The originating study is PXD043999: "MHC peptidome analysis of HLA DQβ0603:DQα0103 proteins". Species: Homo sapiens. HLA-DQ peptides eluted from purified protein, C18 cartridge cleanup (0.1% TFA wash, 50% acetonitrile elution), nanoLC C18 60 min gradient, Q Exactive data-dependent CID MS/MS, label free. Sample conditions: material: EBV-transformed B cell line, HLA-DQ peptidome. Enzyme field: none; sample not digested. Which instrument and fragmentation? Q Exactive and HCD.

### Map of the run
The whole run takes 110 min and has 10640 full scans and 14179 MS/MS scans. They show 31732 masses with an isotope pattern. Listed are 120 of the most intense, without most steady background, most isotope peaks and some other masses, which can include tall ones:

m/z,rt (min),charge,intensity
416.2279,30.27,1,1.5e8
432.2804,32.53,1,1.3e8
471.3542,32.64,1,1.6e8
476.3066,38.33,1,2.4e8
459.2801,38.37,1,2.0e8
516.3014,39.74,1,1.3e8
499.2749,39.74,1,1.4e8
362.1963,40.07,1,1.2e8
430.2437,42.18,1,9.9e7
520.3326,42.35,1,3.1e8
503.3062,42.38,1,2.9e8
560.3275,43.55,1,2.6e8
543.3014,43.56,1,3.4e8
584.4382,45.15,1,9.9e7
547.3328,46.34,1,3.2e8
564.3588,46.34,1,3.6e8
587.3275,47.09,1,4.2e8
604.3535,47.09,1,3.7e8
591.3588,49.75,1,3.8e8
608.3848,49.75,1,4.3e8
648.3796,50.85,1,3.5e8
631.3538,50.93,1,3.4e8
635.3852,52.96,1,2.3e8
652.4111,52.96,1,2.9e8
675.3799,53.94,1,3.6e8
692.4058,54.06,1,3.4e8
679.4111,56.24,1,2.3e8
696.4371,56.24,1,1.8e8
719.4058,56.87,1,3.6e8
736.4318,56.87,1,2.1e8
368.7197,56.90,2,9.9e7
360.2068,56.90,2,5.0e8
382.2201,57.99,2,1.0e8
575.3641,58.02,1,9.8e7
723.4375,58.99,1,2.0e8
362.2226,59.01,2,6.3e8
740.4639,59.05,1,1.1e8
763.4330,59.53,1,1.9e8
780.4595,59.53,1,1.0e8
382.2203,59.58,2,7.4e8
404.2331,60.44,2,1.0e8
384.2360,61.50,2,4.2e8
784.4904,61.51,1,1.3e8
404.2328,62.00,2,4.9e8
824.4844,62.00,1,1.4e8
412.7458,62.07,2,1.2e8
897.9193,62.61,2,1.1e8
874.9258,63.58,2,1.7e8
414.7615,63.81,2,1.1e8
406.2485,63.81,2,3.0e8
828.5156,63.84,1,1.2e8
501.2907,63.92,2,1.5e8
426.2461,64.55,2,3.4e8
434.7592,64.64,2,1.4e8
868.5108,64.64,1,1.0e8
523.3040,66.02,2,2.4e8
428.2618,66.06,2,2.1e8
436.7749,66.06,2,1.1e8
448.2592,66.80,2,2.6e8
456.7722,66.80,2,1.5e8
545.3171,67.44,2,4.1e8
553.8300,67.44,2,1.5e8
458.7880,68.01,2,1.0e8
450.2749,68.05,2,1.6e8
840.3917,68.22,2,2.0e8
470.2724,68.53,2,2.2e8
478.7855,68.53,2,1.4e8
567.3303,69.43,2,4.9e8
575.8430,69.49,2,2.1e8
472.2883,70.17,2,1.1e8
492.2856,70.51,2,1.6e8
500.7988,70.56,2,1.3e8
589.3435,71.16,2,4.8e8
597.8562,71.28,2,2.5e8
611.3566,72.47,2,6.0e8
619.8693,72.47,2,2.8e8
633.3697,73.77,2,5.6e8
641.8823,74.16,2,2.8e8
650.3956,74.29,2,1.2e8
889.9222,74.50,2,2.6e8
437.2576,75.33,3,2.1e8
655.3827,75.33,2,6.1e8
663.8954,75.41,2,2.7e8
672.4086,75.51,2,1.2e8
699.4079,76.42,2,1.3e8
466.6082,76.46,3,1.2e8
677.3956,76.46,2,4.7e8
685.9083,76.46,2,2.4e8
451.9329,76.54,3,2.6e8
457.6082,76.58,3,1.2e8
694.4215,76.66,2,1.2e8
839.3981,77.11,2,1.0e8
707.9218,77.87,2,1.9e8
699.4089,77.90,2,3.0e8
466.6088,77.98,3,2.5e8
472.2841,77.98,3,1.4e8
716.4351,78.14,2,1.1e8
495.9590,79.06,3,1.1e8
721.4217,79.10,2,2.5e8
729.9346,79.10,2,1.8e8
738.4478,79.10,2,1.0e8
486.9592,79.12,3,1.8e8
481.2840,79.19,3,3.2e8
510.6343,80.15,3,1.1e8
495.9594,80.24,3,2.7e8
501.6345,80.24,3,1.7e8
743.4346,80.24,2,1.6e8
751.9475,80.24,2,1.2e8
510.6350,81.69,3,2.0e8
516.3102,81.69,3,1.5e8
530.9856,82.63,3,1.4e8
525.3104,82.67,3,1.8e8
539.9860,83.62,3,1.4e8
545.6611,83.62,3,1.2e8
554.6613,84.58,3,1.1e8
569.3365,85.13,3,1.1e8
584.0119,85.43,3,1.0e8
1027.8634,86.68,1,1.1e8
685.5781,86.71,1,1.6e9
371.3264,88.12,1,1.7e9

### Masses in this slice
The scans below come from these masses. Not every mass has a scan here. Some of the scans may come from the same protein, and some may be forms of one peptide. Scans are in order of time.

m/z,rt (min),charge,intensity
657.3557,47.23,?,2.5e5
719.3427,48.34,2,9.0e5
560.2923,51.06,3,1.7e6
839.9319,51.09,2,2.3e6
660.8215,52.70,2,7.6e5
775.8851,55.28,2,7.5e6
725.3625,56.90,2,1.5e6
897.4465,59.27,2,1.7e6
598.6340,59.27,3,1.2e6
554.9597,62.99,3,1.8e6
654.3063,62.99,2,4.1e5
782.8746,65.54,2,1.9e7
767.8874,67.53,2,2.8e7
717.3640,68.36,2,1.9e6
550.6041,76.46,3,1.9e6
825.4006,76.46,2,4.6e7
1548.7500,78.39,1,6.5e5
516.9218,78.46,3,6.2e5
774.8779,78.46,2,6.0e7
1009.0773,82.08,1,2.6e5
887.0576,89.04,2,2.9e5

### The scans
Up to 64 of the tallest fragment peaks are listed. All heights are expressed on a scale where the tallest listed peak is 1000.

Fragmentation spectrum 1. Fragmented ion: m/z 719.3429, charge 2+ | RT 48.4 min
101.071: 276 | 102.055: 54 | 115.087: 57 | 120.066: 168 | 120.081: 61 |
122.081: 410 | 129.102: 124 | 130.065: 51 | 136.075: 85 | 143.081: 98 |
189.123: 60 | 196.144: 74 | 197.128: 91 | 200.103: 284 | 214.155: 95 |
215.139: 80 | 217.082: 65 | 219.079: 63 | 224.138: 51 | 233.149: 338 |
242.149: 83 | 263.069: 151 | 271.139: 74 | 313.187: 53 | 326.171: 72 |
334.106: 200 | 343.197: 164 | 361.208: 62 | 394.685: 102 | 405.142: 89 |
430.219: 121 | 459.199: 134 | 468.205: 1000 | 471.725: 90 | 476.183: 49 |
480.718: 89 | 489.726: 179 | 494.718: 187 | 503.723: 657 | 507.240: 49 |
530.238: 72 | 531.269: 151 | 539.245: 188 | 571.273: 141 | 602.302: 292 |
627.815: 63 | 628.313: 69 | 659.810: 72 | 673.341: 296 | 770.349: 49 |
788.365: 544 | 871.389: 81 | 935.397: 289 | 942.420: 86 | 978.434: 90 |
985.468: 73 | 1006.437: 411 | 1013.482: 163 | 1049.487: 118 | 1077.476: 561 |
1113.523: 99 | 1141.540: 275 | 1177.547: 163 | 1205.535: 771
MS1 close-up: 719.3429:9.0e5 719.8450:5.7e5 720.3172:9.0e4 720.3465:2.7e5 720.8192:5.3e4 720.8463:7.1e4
Putative IDs:
1. RSWTAADM[Oxidation]AAQIT: almost certain, 99%
From: HLA class I histocompatibility antigen, A alpha chain (HLA-A, P04439) (or a close relative)
Ion assignments: immonium Q = 101.071, y1-H2O = 102.055, internal AA-CO = 115.087, y1 = 120.066, internal AA = 143.081, internal AQ = 200.103, internal QI-CO = 214.155, y2-H2O = 215.139, internal M[Oxidation]A = 219.079, y2 = 233.149, internal QI = 242.149, internal DM[Oxidation] = 263.069, internal AAQ = 271.139, internal AQI = 313.187, internal ADM[Oxidation] = 334.106, y3-H2O = 343.197, y3 = 361.208, b7^2 = 394.685, internal AADM[Oxidation] = 405.142, b3 = 430.219, b8-H2O^2 = 459.199, b8^2 = 468.205, b9-H2O^2 = 494.718, b9^2 = 503.723, b10-H2O^2 = 530.238, b4 = 531.269, b10^2 = 539.245, b5 = 602.302, b12^2 = 659.810, b6 = 673.341, b7-H2O = 770.349, b7 = 788.365, b8 = 935.397, b9 = 1006.437, b10-CH4SO = 1013.482, a10 = 1049.487, b10 = 1077.476, b11-CH4SO = 1141.540, a11 = 1177.547, b11 = 1205.535

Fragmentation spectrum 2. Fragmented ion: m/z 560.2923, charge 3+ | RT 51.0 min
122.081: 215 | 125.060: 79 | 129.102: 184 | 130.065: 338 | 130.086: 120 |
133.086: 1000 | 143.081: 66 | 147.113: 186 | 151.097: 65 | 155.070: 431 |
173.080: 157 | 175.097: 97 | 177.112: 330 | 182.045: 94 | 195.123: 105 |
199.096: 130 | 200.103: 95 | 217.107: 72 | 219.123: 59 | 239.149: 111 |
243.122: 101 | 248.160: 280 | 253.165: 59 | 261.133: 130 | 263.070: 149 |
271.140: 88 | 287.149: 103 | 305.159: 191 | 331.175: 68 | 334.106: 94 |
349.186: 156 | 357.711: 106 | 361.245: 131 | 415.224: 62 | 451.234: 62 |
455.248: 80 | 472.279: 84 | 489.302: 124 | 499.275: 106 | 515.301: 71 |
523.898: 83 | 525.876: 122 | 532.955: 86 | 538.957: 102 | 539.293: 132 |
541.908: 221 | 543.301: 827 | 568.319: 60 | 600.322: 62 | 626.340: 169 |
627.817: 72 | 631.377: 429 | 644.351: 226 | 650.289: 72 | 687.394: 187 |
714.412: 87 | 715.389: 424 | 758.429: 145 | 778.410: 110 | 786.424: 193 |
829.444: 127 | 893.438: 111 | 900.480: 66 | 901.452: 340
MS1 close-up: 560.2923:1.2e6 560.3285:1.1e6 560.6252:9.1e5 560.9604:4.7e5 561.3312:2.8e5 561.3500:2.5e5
Putative IDs:
1. LRSWTAADM[Oxidation]AAQITK: almost certain, 99%
From: HLA class I histocompatibility antigen, A alpha chain (HLA-A, P04439) (or a close relative)
Ion assignments: y1-H2O = 129.102, y1-NH3 = 130.086, y1 = 147.113, y2 = 248.160, b2-NH3 = 253.165, internal AAQ = 271.140, internal ADM[Oxidation] = 334.106, y3 = 361.245, b8^2 = 451.234, y4-NH3 = 472.279, y4 = 489.302, precursor-CH4SO^3 = 538.957, precursor-CH4SO^3 M+1 = 539.293, b4 = 543.301, b5-H2O = 626.340, y6 = 631.377, b5 = 644.351, a6 = 687.394, y7-CH4SO = 714.412, b6 = 715.389, a7 = 758.429, y7 = 778.410, b7 = 786.424, y8-CH4SO = 829.444, y8 = 893.438, y9-CH4SO = 900.480, b8 = 901.452

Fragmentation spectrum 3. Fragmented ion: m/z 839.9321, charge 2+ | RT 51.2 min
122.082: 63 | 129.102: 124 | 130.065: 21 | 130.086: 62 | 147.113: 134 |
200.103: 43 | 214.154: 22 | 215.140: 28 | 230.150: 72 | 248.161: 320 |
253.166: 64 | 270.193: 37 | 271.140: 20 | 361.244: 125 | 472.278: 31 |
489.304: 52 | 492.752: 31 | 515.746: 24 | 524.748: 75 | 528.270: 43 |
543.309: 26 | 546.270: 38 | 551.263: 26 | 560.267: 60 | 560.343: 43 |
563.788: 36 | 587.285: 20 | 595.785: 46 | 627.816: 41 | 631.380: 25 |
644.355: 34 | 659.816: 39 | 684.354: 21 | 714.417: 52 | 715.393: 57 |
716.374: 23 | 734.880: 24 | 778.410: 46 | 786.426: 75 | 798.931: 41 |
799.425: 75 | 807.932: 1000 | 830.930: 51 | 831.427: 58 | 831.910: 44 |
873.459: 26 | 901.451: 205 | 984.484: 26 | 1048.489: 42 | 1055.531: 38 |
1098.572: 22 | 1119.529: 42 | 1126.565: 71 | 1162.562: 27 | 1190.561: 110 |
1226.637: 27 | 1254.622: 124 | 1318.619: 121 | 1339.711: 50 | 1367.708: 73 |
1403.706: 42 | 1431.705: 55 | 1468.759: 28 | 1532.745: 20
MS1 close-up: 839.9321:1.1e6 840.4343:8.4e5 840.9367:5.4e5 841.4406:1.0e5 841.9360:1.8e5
The same neutral mass as scan 2, in a different charge state and at about the same time. Shared peaks include scan 2's b7, b8, y1, y2, y3, y4, y6 and y7.
Putative IDs:
1. LRSWTAADM[Oxidation]AAQITK: almost certain, 99%
From: HLA class I histocompatibility antigen, A alpha chain (HLA-A, P04439) (or a close relative)
Ion assignments: y1-H2O = 129.102, y1-NH3 = 130.086, y1 = 147.113, internal AQ = 200.103, internal IT = 215.140, y2-H2O = 230.150, y2 = 248.161, b2-NH3 = 253.166, b2 = 270.193, internal AAQ = 271.140, y3 = 361.244, y4-NH3 = 472.278, y4 = 489.304, b9-H2O^2 = 515.746, b9^2 = 524.748, b4 = 543.309, b10-H2O^2 = 551.263, b10^2 = 560.267, y5 = 560.343, b11^2 = 595.785, y6 = 631.380, b5 = 644.355, b12^2 = 659.816, y7-CH4SO = 714.417, b6 = 715.393, y7 = 778.410, b7 = 786.426, precursor-CH4SO^2 = 807.932, precursor-H2O^2 = 830.930, precursor-NH3^2 = 831.427, a8 = 873.459, b8 = 901.451, b9-CH4SO = 984.484, b9 = 1048.489, b10-CH4SO = 1055.531, b10 = 1119.529, b11-CH4SO = 1126.565, a11 = 1162.562, b11 = 1190.561, b12-CH4SO = 1254.622, b12 = 1318.619, b13-CH4SO = 1367.708, a13 = 1403.706, b13 = 1431.705, b14-CH4SO = 1468.759, b14 = 1532.745

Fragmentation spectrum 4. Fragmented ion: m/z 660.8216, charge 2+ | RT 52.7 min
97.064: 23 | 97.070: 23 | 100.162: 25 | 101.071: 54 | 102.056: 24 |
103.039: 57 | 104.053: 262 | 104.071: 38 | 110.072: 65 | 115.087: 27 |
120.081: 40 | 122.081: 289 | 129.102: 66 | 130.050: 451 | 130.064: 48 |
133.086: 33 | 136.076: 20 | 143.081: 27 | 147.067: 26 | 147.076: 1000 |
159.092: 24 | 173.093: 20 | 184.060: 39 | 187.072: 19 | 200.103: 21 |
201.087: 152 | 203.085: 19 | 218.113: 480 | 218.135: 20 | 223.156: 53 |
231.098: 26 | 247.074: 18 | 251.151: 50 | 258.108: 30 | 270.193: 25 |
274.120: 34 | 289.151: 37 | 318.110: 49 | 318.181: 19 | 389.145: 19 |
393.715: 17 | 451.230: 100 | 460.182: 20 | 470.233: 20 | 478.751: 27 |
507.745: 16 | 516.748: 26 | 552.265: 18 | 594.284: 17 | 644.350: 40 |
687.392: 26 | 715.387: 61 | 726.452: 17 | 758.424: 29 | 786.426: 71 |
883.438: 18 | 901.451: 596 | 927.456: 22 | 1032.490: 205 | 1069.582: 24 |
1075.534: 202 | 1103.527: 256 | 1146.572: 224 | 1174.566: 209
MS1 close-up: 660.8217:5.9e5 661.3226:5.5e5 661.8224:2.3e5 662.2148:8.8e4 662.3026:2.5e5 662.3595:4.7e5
Relative to scan 3, the neutral mass is about 358.22 Da lighter. Shared peaks include that scan's b2, b5, b6, b7 and b8.
Putative IDs:
1. LRSWTAADMAAQ: almost certain, 99%
From: HLA class I histocompatibility antigen, A alpha chain (HLA-A, P04439) (or a close relative)
Ion assignments: immonium Q = 101.071, immonium M = 104.053, internal AA-CO = 115.087, y1-NH3 = 130.050, internal AA = 143.081, y1 = 147.076, immonium W = 159.092, internal TA = 173.093, internal AD = 187.072, y2-H2O = 200.103, y2-NH3 = 201.087, internal MA = 203.085, y2 = 218.113, internal DM = 247.074, internal AAD = 258.108, b2 = 270.193, internal SW = 274.120, y3 = 289.151, internal ADM = 318.110, b7^2 = 393.715, b8^2 = 451.230, b9-H2O^2 = 507.745, b9^2 = 516.748, b10^2 = 552.265, b5 = 644.350, a6 = 687.392, b6 = 715.387, a7 = 758.424, b7 = 786.426, b8-H2O = 883.438, b8 = 901.451, b9 = 1032.490, a10 = 1075.534, b10 = 1103.527, a11 = 1146.572, b11 = 1174.566

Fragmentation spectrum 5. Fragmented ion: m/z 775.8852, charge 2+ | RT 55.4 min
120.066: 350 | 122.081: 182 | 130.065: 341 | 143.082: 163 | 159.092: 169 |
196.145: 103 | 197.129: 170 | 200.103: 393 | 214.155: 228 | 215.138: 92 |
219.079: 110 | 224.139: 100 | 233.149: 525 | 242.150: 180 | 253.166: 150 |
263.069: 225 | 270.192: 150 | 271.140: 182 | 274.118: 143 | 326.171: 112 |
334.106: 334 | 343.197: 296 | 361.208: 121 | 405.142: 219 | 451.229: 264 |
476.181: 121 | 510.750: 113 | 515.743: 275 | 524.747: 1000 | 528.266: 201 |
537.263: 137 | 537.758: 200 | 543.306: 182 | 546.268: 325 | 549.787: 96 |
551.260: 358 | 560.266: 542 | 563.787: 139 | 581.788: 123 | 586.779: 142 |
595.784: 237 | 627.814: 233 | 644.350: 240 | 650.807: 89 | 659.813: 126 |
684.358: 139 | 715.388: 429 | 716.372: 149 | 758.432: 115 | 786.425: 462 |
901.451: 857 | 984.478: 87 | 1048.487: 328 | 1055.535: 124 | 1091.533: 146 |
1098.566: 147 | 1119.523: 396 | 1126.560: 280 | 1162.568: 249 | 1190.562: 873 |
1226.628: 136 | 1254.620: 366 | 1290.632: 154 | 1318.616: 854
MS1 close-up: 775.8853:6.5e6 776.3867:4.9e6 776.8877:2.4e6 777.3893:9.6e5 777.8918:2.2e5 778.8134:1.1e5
Relative to scan 1, the neutral mass is about 113.08 Da heavier. The peaks in common include scan 1's y1, y2 and y3. Moved by the same mass: that scan's b3 to 543.306 (b4 here), b4 to 644.350 (b5 here), b5 to 715.388 (b6 here), b6 to 786.425 (b7 here), b7 to 901.451 (b8 here).
Putative IDs:
1. LRSWTAADM[Oxidation]AAQIT: almost certain, 99%
From: HLA class I histocompatibility antigen, A alpha chain (HLA-A, P04439) (or a close relative)
Ion assignments: y1 = 120.066, internal AA = 143.082, immonium W = 159.092, internal AQ = 200.103, internal QI-CO = 214.155, y2-H2O = 215.138, internal M[Oxidation]A = 219.079, y2 = 233.149, internal QI = 242.150, b2-NH3 = 253.166, internal DM[Oxidation] = 263.069, b2 = 270.192, internal AAQ = 271.140, internal SW = 274.118, internal ADM[Oxidation] = 334.106, y3-H2O = 343.197, y3 = 361.208, internal AADM[Oxidation] = 405.142, b8^2 = 451.229, b9-H2O^2 = 515.743, b9^2 = 524.747, b4 = 543.306, b10-H2O^2 = 551.260, b10^2 = 560.266, b11-H2O^2 = 586.779, b11^2 = 595.784, b5 = 644.350, b12-H2O^2 = 650.807, b12^2 = 659.813, b6 = 715.388, a7 = 758.432, b7 = 786.425, b8 = 901.451, b9 = 1048.487, a10 = 1091.533, b10 = 1119.523, b11-CH4SO = 1126.560, a11 = 1162.568, b11 = 1190.562, b12-CH4SO = 1254.620, a12 = 1290.632, b12 = 1318.616

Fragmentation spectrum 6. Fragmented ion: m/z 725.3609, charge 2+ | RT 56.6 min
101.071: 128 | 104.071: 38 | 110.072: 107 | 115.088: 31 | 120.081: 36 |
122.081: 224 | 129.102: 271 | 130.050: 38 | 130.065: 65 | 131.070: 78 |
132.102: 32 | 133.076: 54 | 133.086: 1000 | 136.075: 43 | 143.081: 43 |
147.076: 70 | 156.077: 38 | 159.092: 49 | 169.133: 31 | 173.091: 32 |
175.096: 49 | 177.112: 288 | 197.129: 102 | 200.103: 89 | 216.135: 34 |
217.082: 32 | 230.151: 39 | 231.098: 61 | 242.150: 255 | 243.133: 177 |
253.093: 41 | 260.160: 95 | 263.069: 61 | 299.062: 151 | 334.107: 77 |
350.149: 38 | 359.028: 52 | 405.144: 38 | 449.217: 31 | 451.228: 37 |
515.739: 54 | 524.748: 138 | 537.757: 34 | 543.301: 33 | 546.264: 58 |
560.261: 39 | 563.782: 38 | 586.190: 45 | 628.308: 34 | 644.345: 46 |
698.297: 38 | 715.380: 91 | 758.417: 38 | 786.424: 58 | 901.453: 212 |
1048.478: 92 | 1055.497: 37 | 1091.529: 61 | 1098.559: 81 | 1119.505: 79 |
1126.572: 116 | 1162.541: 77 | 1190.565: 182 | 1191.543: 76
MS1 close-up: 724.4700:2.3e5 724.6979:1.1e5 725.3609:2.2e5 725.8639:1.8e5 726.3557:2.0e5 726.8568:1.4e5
Compared with scan 5, this peptide measures about 101.05 Da lighter. Recurring here: that scan's b7, b8, b8^2, b9, b9^2, b10, b10^2 and b11. Moved by the same mass: that scan's y2 to 132.102 (y1 here), y3 to 260.160 (y2 here).
Putative IDs:
1. LRSWTAADM[Oxidation]AAQI: almost certain, 99%
From: HLA class I histocompatibility antigen, A alpha chain (HLA-A, P04439) (or a close relative)
Ion assignments: immonium Q = 101.071, y1 = 132.102, immonium W = 159.092, y2-H2O = 242.150, y2-NH3 = 243.133, y2 = 260.160, internal ADM[Oxidation] = 334.107, internal AADM[Oxidation] = 405.144, b8^2 = 451.228, b9-H2O^2 = 515.739, b9^2 = 524.748, b4 = 543.301, b10^2 = 560.261, b5 = 644.345, b6 = 715.380, b7 = 786.424, b8 = 901.453, b9 = 1048.478, a10 = 1091.529, b10 = 1119.505, y11-H2O = 1162.541, b11 = 1190.565

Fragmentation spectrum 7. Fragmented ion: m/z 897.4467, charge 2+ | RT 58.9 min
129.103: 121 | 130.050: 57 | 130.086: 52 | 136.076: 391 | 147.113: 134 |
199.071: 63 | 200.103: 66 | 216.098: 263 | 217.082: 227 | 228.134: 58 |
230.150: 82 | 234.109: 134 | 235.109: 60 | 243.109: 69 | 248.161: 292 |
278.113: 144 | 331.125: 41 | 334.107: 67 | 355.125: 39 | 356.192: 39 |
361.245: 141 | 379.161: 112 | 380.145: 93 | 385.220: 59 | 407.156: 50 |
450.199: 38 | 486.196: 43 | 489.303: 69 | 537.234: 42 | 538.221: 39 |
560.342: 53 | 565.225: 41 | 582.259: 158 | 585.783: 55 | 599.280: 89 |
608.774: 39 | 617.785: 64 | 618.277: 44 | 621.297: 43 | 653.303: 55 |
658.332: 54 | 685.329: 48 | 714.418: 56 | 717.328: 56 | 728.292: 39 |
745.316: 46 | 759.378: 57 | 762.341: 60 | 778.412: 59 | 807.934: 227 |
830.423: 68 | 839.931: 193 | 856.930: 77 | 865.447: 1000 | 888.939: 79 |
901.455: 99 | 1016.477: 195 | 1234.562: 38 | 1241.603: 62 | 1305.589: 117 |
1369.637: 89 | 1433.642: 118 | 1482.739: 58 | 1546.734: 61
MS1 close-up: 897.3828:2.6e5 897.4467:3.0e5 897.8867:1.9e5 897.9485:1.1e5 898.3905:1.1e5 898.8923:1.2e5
Compared with scan 2, the neutral mass is about 115.02 Da heavier. Recurring here: scan 2's y1, y2, y3, y4 and y7. Shifted by that mass: that scan's b4 to 658.332 (b5 here), b5 to 759.378 (b6 here), b6 to 830.423 (b7 here), b7 to 901.455 (b8 here), b8 to 1016.477 (b9 here).
Putative IDs:
1. DLRSWTAADM[Oxidation]AAQITK: almost certain, 99%
From: HLA class I histocompatibility antigen, A alpha chain (HLA-A, P04439) (or a close relative)
Ion assignments: y1-H2O = 129.103, y1-NH3 = 130.086, y1 = 147.113, y2-H2O = 230.150, y2 = 248.161, internal ADM[Oxidation] = 334.107, y3 = 361.245, b3 = 385.220, y4 = 489.303, y5 = 560.342, b10^2 = 582.259, b11-H2O^2 = 608.774, b11^2 = 617.785, b12^2 = 653.303, b5 = 658.332, y7-CH4SO = 714.418, b13^2 = 717.328, b6 = 759.378, y7 = 778.412, y15-CH4SO^2 = 807.934, b7 = 830.423, y15^2 = 839.931, precursor-CH4SO^2 = 865.447, precursor-NH3^2 = 888.939, b8 = 901.455, b9 = 1016.477, b11 = 1234.562, b12 = 1305.589, b13 = 1433.642, b14-CH4SO = 1482.739, b14 = 1546.734

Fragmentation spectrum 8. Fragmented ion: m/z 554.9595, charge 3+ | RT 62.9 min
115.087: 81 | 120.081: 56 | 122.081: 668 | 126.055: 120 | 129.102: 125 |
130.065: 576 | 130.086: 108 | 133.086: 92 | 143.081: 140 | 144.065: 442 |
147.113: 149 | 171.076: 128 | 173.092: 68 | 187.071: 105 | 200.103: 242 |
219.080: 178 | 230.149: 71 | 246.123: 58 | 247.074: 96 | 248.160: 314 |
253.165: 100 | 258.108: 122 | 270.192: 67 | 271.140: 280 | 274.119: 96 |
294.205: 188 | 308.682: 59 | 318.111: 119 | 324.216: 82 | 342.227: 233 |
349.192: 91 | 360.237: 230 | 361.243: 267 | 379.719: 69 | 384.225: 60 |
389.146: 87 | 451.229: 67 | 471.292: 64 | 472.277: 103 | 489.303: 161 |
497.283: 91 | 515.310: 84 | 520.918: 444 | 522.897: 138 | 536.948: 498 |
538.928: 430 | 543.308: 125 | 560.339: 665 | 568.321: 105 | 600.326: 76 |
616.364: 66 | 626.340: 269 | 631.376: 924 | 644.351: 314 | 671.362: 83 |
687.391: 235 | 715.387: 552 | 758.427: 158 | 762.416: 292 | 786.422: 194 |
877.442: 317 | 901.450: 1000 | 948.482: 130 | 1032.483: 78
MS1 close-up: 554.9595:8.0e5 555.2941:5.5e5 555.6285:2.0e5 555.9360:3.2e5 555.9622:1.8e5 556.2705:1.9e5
Relative to scan 3, this peptide measures about 15.99 Da lighter. The peaks in common include scan 3's b7, b8, y1, y2, y3, y4, y5 and y6. Moved by the same mass: that scan's b9 to 1032.483, y7 to 762.416.
Putative IDs:
1. LRSWTAADMAAQITK: almost certain, 99%
From: HLA class I histocompatibility antigen, A alpha chain (HLA-A, P04439) (or a close relative)
Ion assignments: internal AA-CO = 115.087, y1-H2O = 129.102, y1-NH3 = 130.086, internal AA = 143.081, y1 = 147.113, internal TA = 173.092, internal AD = 187.071, internal AQ = 200.103, internal DM-CO = 219.080, y2-H2O = 230.149, internal SW-CO = 246.123, internal DM = 247.074, y2 = 248.160, b2-NH3 = 253.165, internal AAD = 258.108, b2 = 270.192, internal AAQ = 271.140, internal SW = 274.119, internal ADM = 318.111, b6-H2O^2 = 349.192, y3 = 361.243, internal AAQI = 384.225, internal AADM = 389.146, b8^2 = 451.229, y4-H2O = 471.292, y4-NH3 = 472.277, y4 = 489.303, a4 = 515.310, b4 = 543.308, y5 = 560.339, b5-H2O = 626.340, y6 = 631.376, b5 = 644.351, a6 = 687.391, b6 = 715.387, a7 = 758.427, y7 = 762.416, b7 = 786.422, y8 = 877.442, b8 = 901.450, y9 = 948.482, b9 = 1032.483

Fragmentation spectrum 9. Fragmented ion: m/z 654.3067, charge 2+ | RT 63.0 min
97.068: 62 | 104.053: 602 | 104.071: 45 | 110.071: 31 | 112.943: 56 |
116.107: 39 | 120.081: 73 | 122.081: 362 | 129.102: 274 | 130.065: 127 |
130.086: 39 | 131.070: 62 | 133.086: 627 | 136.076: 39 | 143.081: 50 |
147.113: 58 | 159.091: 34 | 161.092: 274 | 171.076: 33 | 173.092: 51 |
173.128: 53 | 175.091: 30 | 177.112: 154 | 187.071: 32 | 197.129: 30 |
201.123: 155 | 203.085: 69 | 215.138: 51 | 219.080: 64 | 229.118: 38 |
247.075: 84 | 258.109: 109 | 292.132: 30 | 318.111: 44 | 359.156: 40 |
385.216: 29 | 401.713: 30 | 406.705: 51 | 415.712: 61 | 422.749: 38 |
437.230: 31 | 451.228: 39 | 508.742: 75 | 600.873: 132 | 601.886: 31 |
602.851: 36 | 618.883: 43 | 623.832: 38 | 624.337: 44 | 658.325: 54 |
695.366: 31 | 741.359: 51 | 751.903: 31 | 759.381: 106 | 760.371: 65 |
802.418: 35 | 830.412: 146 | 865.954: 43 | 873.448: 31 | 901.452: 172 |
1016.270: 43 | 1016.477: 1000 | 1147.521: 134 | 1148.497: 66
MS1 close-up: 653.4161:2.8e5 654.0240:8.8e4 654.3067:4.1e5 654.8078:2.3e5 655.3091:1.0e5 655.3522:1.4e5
Compared with scan 7, the neutral mass is about 486.28 Da lighter. The peaks in common include scan 7's b3, b5, b6, b7, b8 and b9. Moved by the same mass: that scan's y7 to 292.132 (y3 here).
Putative IDs:
1. DLRSWTAADMAA: almost certain, 99%
From: HLA class I histocompatibility antigen, A alpha chain (HLA-A, P04439) (or a close relative)
Ion assignments: immonium M = 104.053, y2-H2O = 143.081, immonium W = 159.091, y2 = 161.092, internal TA = 173.092, internal MA-CO = 175.091, internal AD = 187.071, a2 = 201.123, internal MA = 203.085, internal DM-CO = 219.080, b2 = 229.118, internal DM = 247.075, internal AAD = 258.109, y3 = 292.132, internal ADM = 318.111, internal TAAD = 359.156, b3 = 385.216, b7-H2O^2 = 406.705, b7^2 = 415.712, b8^2 = 451.228, b9^2 = 508.742, b5 = 658.325, b6-H2O = 741.359, b6 = 759.381, a7 = 802.418, b7 = 830.412, b8 = 901.452, b9 = 1016.477, b10 = 1147.521

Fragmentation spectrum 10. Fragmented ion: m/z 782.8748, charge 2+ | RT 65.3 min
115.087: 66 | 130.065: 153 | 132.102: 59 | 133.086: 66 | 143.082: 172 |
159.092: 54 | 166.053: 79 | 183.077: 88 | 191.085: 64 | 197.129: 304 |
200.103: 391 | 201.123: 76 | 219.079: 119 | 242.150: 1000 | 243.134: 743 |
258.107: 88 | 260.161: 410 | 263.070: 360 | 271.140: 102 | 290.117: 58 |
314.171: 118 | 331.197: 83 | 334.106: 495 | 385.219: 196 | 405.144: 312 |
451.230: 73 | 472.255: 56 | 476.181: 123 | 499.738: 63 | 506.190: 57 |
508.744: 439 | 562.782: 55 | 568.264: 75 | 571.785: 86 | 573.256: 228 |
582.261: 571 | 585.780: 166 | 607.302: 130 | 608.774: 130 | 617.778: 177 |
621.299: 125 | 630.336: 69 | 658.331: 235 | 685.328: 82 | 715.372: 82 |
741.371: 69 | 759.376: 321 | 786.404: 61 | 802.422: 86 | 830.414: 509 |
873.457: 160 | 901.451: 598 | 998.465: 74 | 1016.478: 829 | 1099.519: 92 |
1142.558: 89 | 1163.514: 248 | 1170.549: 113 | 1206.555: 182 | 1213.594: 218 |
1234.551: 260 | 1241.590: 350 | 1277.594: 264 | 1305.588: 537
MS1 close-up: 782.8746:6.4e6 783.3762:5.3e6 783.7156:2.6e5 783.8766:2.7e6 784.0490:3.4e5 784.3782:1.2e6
Compared with scan 6, the neutral mass is about 115.03 Da heavier. The peaks in common include that scan's y1 and y2. Shifted by that mass: that scan's b4 to 658.331 (b5 here), b5 to 759.376 (b6 here), b6 to 830.414 (b7 here), b7 to 901.451 (b8 here), b8 to 1016.478 (b9 here).
Putative IDs:
1. DLRSWTAADM[Oxidation]AAQI: almost certain, 99%
From: HLA class I histocompatibility antigen, A alpha chain (HLA-A, P04439) (or a close relative)
Ion assignments: internal AA-CO = 115.087, y1 = 132.102, internal AA = 143.082, immonium W = 159.092, internal M[Oxidation]A-CO = 191.085, internal AQ = 200.103, a2 = 201.123, internal M[Oxidation]A = 219.079, y2-H2O = 242.150, y2-NH3 = 243.134, internal AAD = 258.107, y2 = 260.161, internal DM[Oxidation] = 263.070, internal AAQ = 271.140, internal M[Oxidation]AA = 290.117, y3-NH3 = 314.171, y3 = 331.197, internal ADM[Oxidation] = 334.106, b3 = 385.219, internal AADM[Oxidation] = 405.144, b8^2 = 451.230, b4 = 472.255, b9-H2O^2 = 499.738, b9^2 = 508.744, b10-H2O^2 = 573.256, b10^2 = 582.261, b11-H2O^2 = 608.774, b11^2 = 617.778, a5 = 630.336, b5 = 658.331, b6-H2O = 741.371, b6 = 759.376, a7 = 802.422, b7 = 830.414, a8 = 873.457, b8 = 901.451, b9-H2O = 998.465, b9 = 1016.478, b10-CH4SO = 1099.519, b10 = 1163.514, b11-CH4SO = 1170.549, a11 = 1206.555, b11 = 1234.551, b12-CH4SO = 1241.590, a12 = 1277.594, b12 = 1305.588

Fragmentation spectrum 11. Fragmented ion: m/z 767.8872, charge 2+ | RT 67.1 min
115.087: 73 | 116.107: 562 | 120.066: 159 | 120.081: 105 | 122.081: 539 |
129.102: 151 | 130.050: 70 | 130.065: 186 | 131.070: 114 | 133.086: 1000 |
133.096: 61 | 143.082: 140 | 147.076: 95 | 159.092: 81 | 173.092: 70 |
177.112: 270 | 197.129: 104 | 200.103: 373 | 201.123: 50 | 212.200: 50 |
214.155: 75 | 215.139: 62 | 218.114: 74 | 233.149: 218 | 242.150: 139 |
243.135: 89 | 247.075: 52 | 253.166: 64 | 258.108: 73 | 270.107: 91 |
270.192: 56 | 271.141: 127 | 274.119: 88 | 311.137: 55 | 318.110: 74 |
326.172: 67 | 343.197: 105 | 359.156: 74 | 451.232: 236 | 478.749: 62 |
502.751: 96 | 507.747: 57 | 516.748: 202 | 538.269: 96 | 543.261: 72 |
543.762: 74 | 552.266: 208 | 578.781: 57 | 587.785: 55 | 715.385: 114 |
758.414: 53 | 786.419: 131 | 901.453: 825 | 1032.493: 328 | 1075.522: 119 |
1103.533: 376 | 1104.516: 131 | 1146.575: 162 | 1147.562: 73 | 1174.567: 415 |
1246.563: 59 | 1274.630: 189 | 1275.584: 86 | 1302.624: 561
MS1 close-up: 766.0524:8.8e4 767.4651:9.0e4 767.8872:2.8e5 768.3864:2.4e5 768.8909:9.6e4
Against scan 5, this peptide measures about 16.00 Da lighter. Recurring here: scan 5's b2, b6, b7, b8, b8^2, y1 and y2. Shifted by that mass, divided by the ion's charge: that scan's b9 to 1032.493, b9^2 to 516.748, b10 to 1103.533, b10^2 to 552.266, b11 to 1174.567.
Putative IDs:
1. LRSWTAADMAAQIT: almost certain, 99%
From: HLA class I histocompatibility antigen, A alpha chain (HLA-A, P04439) (or a close relative)
Ion assignments: internal AA-CO = 115.087, y1 = 120.066, internal AA = 143.082, immonium W = 159.092, internal TA = 173.092, internal AQ = 200.103, internal QI-CO = 214.155, y2-H2O = 215.139, y2 = 233.149, internal QI = 242.150, internal DM = 247.075, b2-NH3 = 253.166, internal AAD = 258.108, b2 = 270.192, internal AAQ = 271.141, internal SW = 274.119, internal ADM = 318.110, y3-H2O = 343.197, internal TAAD = 359.156, b8^2 = 451.232, b9-H2O^2 = 507.747, b9^2 = 516.748, b10-H2O^2 = 543.261, b10-NH3^2 = 543.762, b10^2 = 552.266, b11-H2O^2 = 578.781, b11^2 = 587.785, b6 = 715.385, b7 = 786.419, b8 = 901.453, b9 = 1032.493, b10 = 1103.533, a11 = 1146.575, b11 = 1174.567, a12 = 1274.630, b12 = 1302.624

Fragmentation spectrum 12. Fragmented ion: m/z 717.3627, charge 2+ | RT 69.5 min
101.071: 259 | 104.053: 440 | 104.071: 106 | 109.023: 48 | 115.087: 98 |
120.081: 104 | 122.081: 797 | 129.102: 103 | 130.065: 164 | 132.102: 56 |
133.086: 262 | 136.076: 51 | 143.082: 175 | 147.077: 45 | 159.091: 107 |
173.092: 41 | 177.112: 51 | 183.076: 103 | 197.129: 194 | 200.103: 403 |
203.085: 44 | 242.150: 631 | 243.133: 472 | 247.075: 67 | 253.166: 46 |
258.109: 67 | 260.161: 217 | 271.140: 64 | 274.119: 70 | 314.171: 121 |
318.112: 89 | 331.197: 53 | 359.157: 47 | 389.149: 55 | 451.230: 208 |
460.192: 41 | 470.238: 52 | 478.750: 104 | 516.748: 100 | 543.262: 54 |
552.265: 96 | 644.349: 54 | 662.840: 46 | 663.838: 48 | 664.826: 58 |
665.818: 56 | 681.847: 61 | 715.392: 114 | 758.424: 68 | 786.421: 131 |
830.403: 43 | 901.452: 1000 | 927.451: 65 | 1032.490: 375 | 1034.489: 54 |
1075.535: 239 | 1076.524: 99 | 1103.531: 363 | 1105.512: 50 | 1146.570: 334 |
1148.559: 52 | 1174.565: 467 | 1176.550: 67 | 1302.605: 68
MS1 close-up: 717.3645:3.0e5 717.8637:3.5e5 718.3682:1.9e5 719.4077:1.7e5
Against scan 6, this peptide measures about 16.00 Da lighter. The peaks in common include that scan's b5, b6, b7, b8, b8^2, y1 and y2. Shifted by that mass, divided by the ion's charge: scan 6's b9 to 1032.490, b9^2 to 516.748, b10 to 1103.531, b10^2 to 552.265, b11 to 1174.565.
Putative IDs:
1. LRSWTAADMAAQI: almost certain, 99%
From: HLA class I histocompatibility antigen, A alpha chain (HLA-A, P04439) (or a close relative)
Ion assignments: immonium Q = 101.071, immonium M = 104.053, internal AA-CO = 115.087, y1 = 132.102, internal AA = 143.082, immonium W = 159.091, internal TA = 173.092, internal AQ = 200.103, internal MA = 203.085, y2-H2O = 242.150, y2-NH3 = 243.133, internal DM = 247.075, b2-NH3 = 253.166, internal AAD = 258.109, y2 = 260.161, internal AAQ = 271.140, internal SW = 274.119, y3-NH3 = 314.171, internal ADM = 318.112, y3 = 331.197, internal TAAD = 359.157, internal AADM = 389.149, b8^2 = 451.230, b9^2 = 516.748, b10-H2O^2 = 543.262, b10^2 = 552.265, b5 = 644.349, b6 = 715.392, a7 = 758.424, b7 = 786.421, b8 = 901.452, b9 = 1032.490, a10 = 1075.535, b10 = 1103.531, a11 = 1146.570, b11 = 1174.565, b12 = 1302.605

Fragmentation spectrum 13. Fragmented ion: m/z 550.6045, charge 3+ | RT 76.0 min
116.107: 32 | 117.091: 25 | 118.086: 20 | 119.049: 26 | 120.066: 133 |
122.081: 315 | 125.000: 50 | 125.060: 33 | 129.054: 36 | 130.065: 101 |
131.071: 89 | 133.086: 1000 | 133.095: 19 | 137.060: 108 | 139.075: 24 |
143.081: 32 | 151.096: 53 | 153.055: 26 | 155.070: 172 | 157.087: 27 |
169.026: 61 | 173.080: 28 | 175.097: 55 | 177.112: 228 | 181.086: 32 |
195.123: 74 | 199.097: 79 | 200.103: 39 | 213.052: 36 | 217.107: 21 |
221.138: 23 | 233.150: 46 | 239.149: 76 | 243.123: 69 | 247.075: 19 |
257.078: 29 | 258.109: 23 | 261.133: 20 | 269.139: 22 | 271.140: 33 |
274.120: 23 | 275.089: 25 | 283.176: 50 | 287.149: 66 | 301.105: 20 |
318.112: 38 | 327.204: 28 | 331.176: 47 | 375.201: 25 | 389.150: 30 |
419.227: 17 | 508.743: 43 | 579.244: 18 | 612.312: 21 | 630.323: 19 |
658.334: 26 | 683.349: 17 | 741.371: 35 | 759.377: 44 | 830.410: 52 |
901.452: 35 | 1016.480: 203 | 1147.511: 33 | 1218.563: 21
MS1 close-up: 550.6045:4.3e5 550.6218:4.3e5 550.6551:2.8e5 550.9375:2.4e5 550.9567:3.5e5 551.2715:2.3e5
Against scan 11, the neutral mass is about 115.03 Da heavier. The peaks in common include scan 11's y1 and y2. Shifted by that mass, divided by the ion's charge: scan 11's b6 to 830.410 (b7 here), b7 to 901.452 (b8 here), b8 to 1016.480 (b9 here), b8^2 to 508.743 (b9^2 here), b9 to 1147.511 (b10 here).
Putative IDs:
1. DLRSWTAADMAAQIT: almost certain, 99%
From: HLA class I histocompatibility antigen, A alpha chain (HLA-A, P04439) (or a close relative)
Ion assignments: y1 = 120.066, y2 = 233.150, b9^2 = 508.743, b5 = 658.334, b6-H2O = 741.371, b6 = 759.377, b7 = 830.410, b8 = 901.452, b9 = 1016.480, b10 = 1147.511, b11 = 1218.563

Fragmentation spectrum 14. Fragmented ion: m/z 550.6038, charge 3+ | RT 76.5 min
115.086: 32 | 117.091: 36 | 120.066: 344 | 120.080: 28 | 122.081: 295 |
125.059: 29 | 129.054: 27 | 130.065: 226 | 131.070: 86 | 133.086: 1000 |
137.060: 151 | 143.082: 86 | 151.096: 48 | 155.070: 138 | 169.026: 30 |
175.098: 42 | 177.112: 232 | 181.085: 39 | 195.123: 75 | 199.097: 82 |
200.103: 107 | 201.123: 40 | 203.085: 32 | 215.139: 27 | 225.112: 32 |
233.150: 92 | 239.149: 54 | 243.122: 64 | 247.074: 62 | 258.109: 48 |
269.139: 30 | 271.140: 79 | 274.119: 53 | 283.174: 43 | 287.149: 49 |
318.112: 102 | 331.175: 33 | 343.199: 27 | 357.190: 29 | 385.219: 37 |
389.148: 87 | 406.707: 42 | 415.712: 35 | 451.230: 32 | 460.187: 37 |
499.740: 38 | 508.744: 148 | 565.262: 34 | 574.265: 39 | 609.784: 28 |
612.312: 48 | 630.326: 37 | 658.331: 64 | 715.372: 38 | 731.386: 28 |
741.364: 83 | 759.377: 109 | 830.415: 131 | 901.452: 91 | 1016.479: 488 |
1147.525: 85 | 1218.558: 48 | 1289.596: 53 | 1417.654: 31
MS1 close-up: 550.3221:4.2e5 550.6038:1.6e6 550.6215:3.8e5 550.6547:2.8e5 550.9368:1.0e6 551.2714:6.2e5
The same precursor as scan 13. Shared peaks include that scan's b7, b8, b9, b9^2, b10, b11, y1 and y2.
Putative IDs:
1. DLRSWTAADMAAQIT: almost certain, 99%
From: HLA class I histocompatibility antigen, A alpha chain (HLA-A, P04439) (or a close relative)
Ion assignments: y1 = 120.066, a2 = 201.123, y2-H2O = 215.139, y2 = 233.150, internal AAD = 258.109, internal AAQ = 271.140, internal ADM = 318.112, y3-H2O = 343.199, b3 = 385.219, internal AADM = 389.148, b7-H2O^2 = 406.707, b7^2 = 415.712, b8^2 = 451.230, b9-H2O^2 = 499.740, b9^2 = 508.744, b10-H2O^2 = 565.262, b10^2 = 574.265, b11^2 = 609.784, b5 = 658.331, a6 = 731.386, b6-H2O = 741.364, b6 = 759.377, b7 = 830.415, b8 = 901.452, b9 = 1016.479, b10 = 1147.525, b11 = 1218.558, b12 = 1289.596, b13 = 1417.654

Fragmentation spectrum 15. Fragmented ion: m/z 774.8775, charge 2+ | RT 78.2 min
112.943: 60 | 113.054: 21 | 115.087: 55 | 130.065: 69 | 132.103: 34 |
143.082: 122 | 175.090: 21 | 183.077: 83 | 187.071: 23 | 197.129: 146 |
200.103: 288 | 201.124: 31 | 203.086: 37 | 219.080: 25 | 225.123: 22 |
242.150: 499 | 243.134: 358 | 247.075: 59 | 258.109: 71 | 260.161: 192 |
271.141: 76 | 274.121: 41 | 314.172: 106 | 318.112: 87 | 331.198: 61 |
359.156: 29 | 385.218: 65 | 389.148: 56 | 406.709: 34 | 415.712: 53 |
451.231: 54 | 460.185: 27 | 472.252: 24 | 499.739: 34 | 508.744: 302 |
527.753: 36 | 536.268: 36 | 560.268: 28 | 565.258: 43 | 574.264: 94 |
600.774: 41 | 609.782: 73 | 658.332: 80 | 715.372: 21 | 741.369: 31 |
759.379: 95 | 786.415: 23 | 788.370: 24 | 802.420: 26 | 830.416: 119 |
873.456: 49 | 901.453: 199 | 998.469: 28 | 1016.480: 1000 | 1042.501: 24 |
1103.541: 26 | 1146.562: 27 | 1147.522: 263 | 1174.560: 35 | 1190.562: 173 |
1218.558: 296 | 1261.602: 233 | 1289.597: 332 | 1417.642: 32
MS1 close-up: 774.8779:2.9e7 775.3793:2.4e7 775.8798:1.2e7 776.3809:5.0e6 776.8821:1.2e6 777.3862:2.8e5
Against scan 10, this peptide measures about 15.99 Da lighter. Recurring here: scan 10's b7, b8, b8^2, b9, b9^2, y1, y2 and y3. Shifted by that mass, divided by the ion's charge: scan 10's b10 to 1147.522, b10^2 to 574.264, b11 to 1218.558, b11^2 to 609.782, b12 to 1289.597.
Putative IDs:
1. DLRSWTAADMAAQI: almost certain, 99%
From: HLA class I histocompatibility antigen, A alpha chain (HLA-A, P04439) (or a close relative)
Ion assignments: internal AA-CO = 115.087, y1 = 132.103, internal AA = 143.082, internal MA-CO = 175.090, internal AD = 187.071, internal AQ = 200.103, a2 = 201.124, internal MA = 203.086, internal DM-CO = 219.080, y2-H2O = 242.150, y2-NH3 = 243.134, internal DM = 247.075, internal AAD = 258.109, y2 = 260.161, internal AAQ = 271.141, internal SW = 274.121, y3-NH3 = 314.172, internal ADM = 318.112, y3 = 331.198, internal TAAD = 359.156, b3 = 385.218, internal AADM = 389.148, b7-H2O^2 = 406.709, b7^2 = 415.712, b8^2 = 451.231, b4 = 472.252, b9-H2O^2 = 499.739, b9^2 = 508.744, b10-H2O^2 = 565.258, b10^2 = 574.264, b11-H2O^2 = 600.774, b11^2 = 609.782, b5 = 658.332, b6-H2O = 741.369, b6 = 759.379, a7 = 802.420, b7 = 830.416, a8 = 873.456, b8 = 901.453, b9-H2O = 998.469, b9 = 1016.480, b10 = 1147.522, a11 = 1190.562, b11 = 1218.558, a12 = 1261.602, b12 = 1289.597, b13 = 1417.642

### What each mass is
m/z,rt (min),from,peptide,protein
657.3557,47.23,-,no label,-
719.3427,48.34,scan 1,RSWTAADM[Oxidation]AAQIT,HLA-A (or a close relative)
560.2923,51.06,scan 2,LRSWTAADM[Oxidation]AAQITK,HLA-A (or a close relative)
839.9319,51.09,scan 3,LRSWTAADM[Oxidation]AAQITK,HLA-A (or a close relative)
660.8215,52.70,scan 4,LRSWTAADMAAQ,HLA-A (or a close relative)
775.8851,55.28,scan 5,LRSWTAADM[Oxidation]AAQIT,HLA-A (or a close relative)
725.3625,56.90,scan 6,LRSWTAADM[Oxidation]AAQI,HLA-A (or a close relative)
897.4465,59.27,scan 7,DLRSWTAADM[Oxidation]AAQITK,HLA-A (or a close relative)
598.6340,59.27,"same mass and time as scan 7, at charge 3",DLRSWTAADM[Oxidation]AAQITK,HLA-A (or a close relative)
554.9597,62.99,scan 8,LRSWTAADMAAQITK,HLA-A (or a close relative)
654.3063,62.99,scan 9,DLRSWTAADMAA,HLA-A (or a close relative)
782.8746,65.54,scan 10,DLRSWTAADM[Oxidation]AAQI,HLA-A (or a close relative)
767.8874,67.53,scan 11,LRSWTAADMAAQIT,HLA-A (or a close relative)
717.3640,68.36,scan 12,LRSWTAADMAAQI,HLA-A (or a close relative)
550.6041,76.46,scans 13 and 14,DLRSWTAADMAAQIT,HLA-A (or a close relative)
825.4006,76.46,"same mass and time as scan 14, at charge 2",DLRSWTAADMAAQIT,HLA-A (or a close relative)
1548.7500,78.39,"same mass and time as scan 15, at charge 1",DLRSWTAADMAAQI,HLA-A (or a close relative)
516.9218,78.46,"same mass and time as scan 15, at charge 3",DLRSWTAADMAAQI,HLA-A (or a close relative)
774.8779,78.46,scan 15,DLRSWTAADMAAQI,HLA-A (or a close relative)
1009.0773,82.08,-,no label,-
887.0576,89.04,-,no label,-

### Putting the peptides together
- Scans 1, 2, 3, 4, 5, 6, 7, 8, 9, 10, 11, 12, 13, 14 and 15: 9 peptides of HLA class I histocompatibility antigen, A alpha chain (HLA-A, P04439). These scans cover residues 153-168 of its 365 residues. Each could also come from a close relative.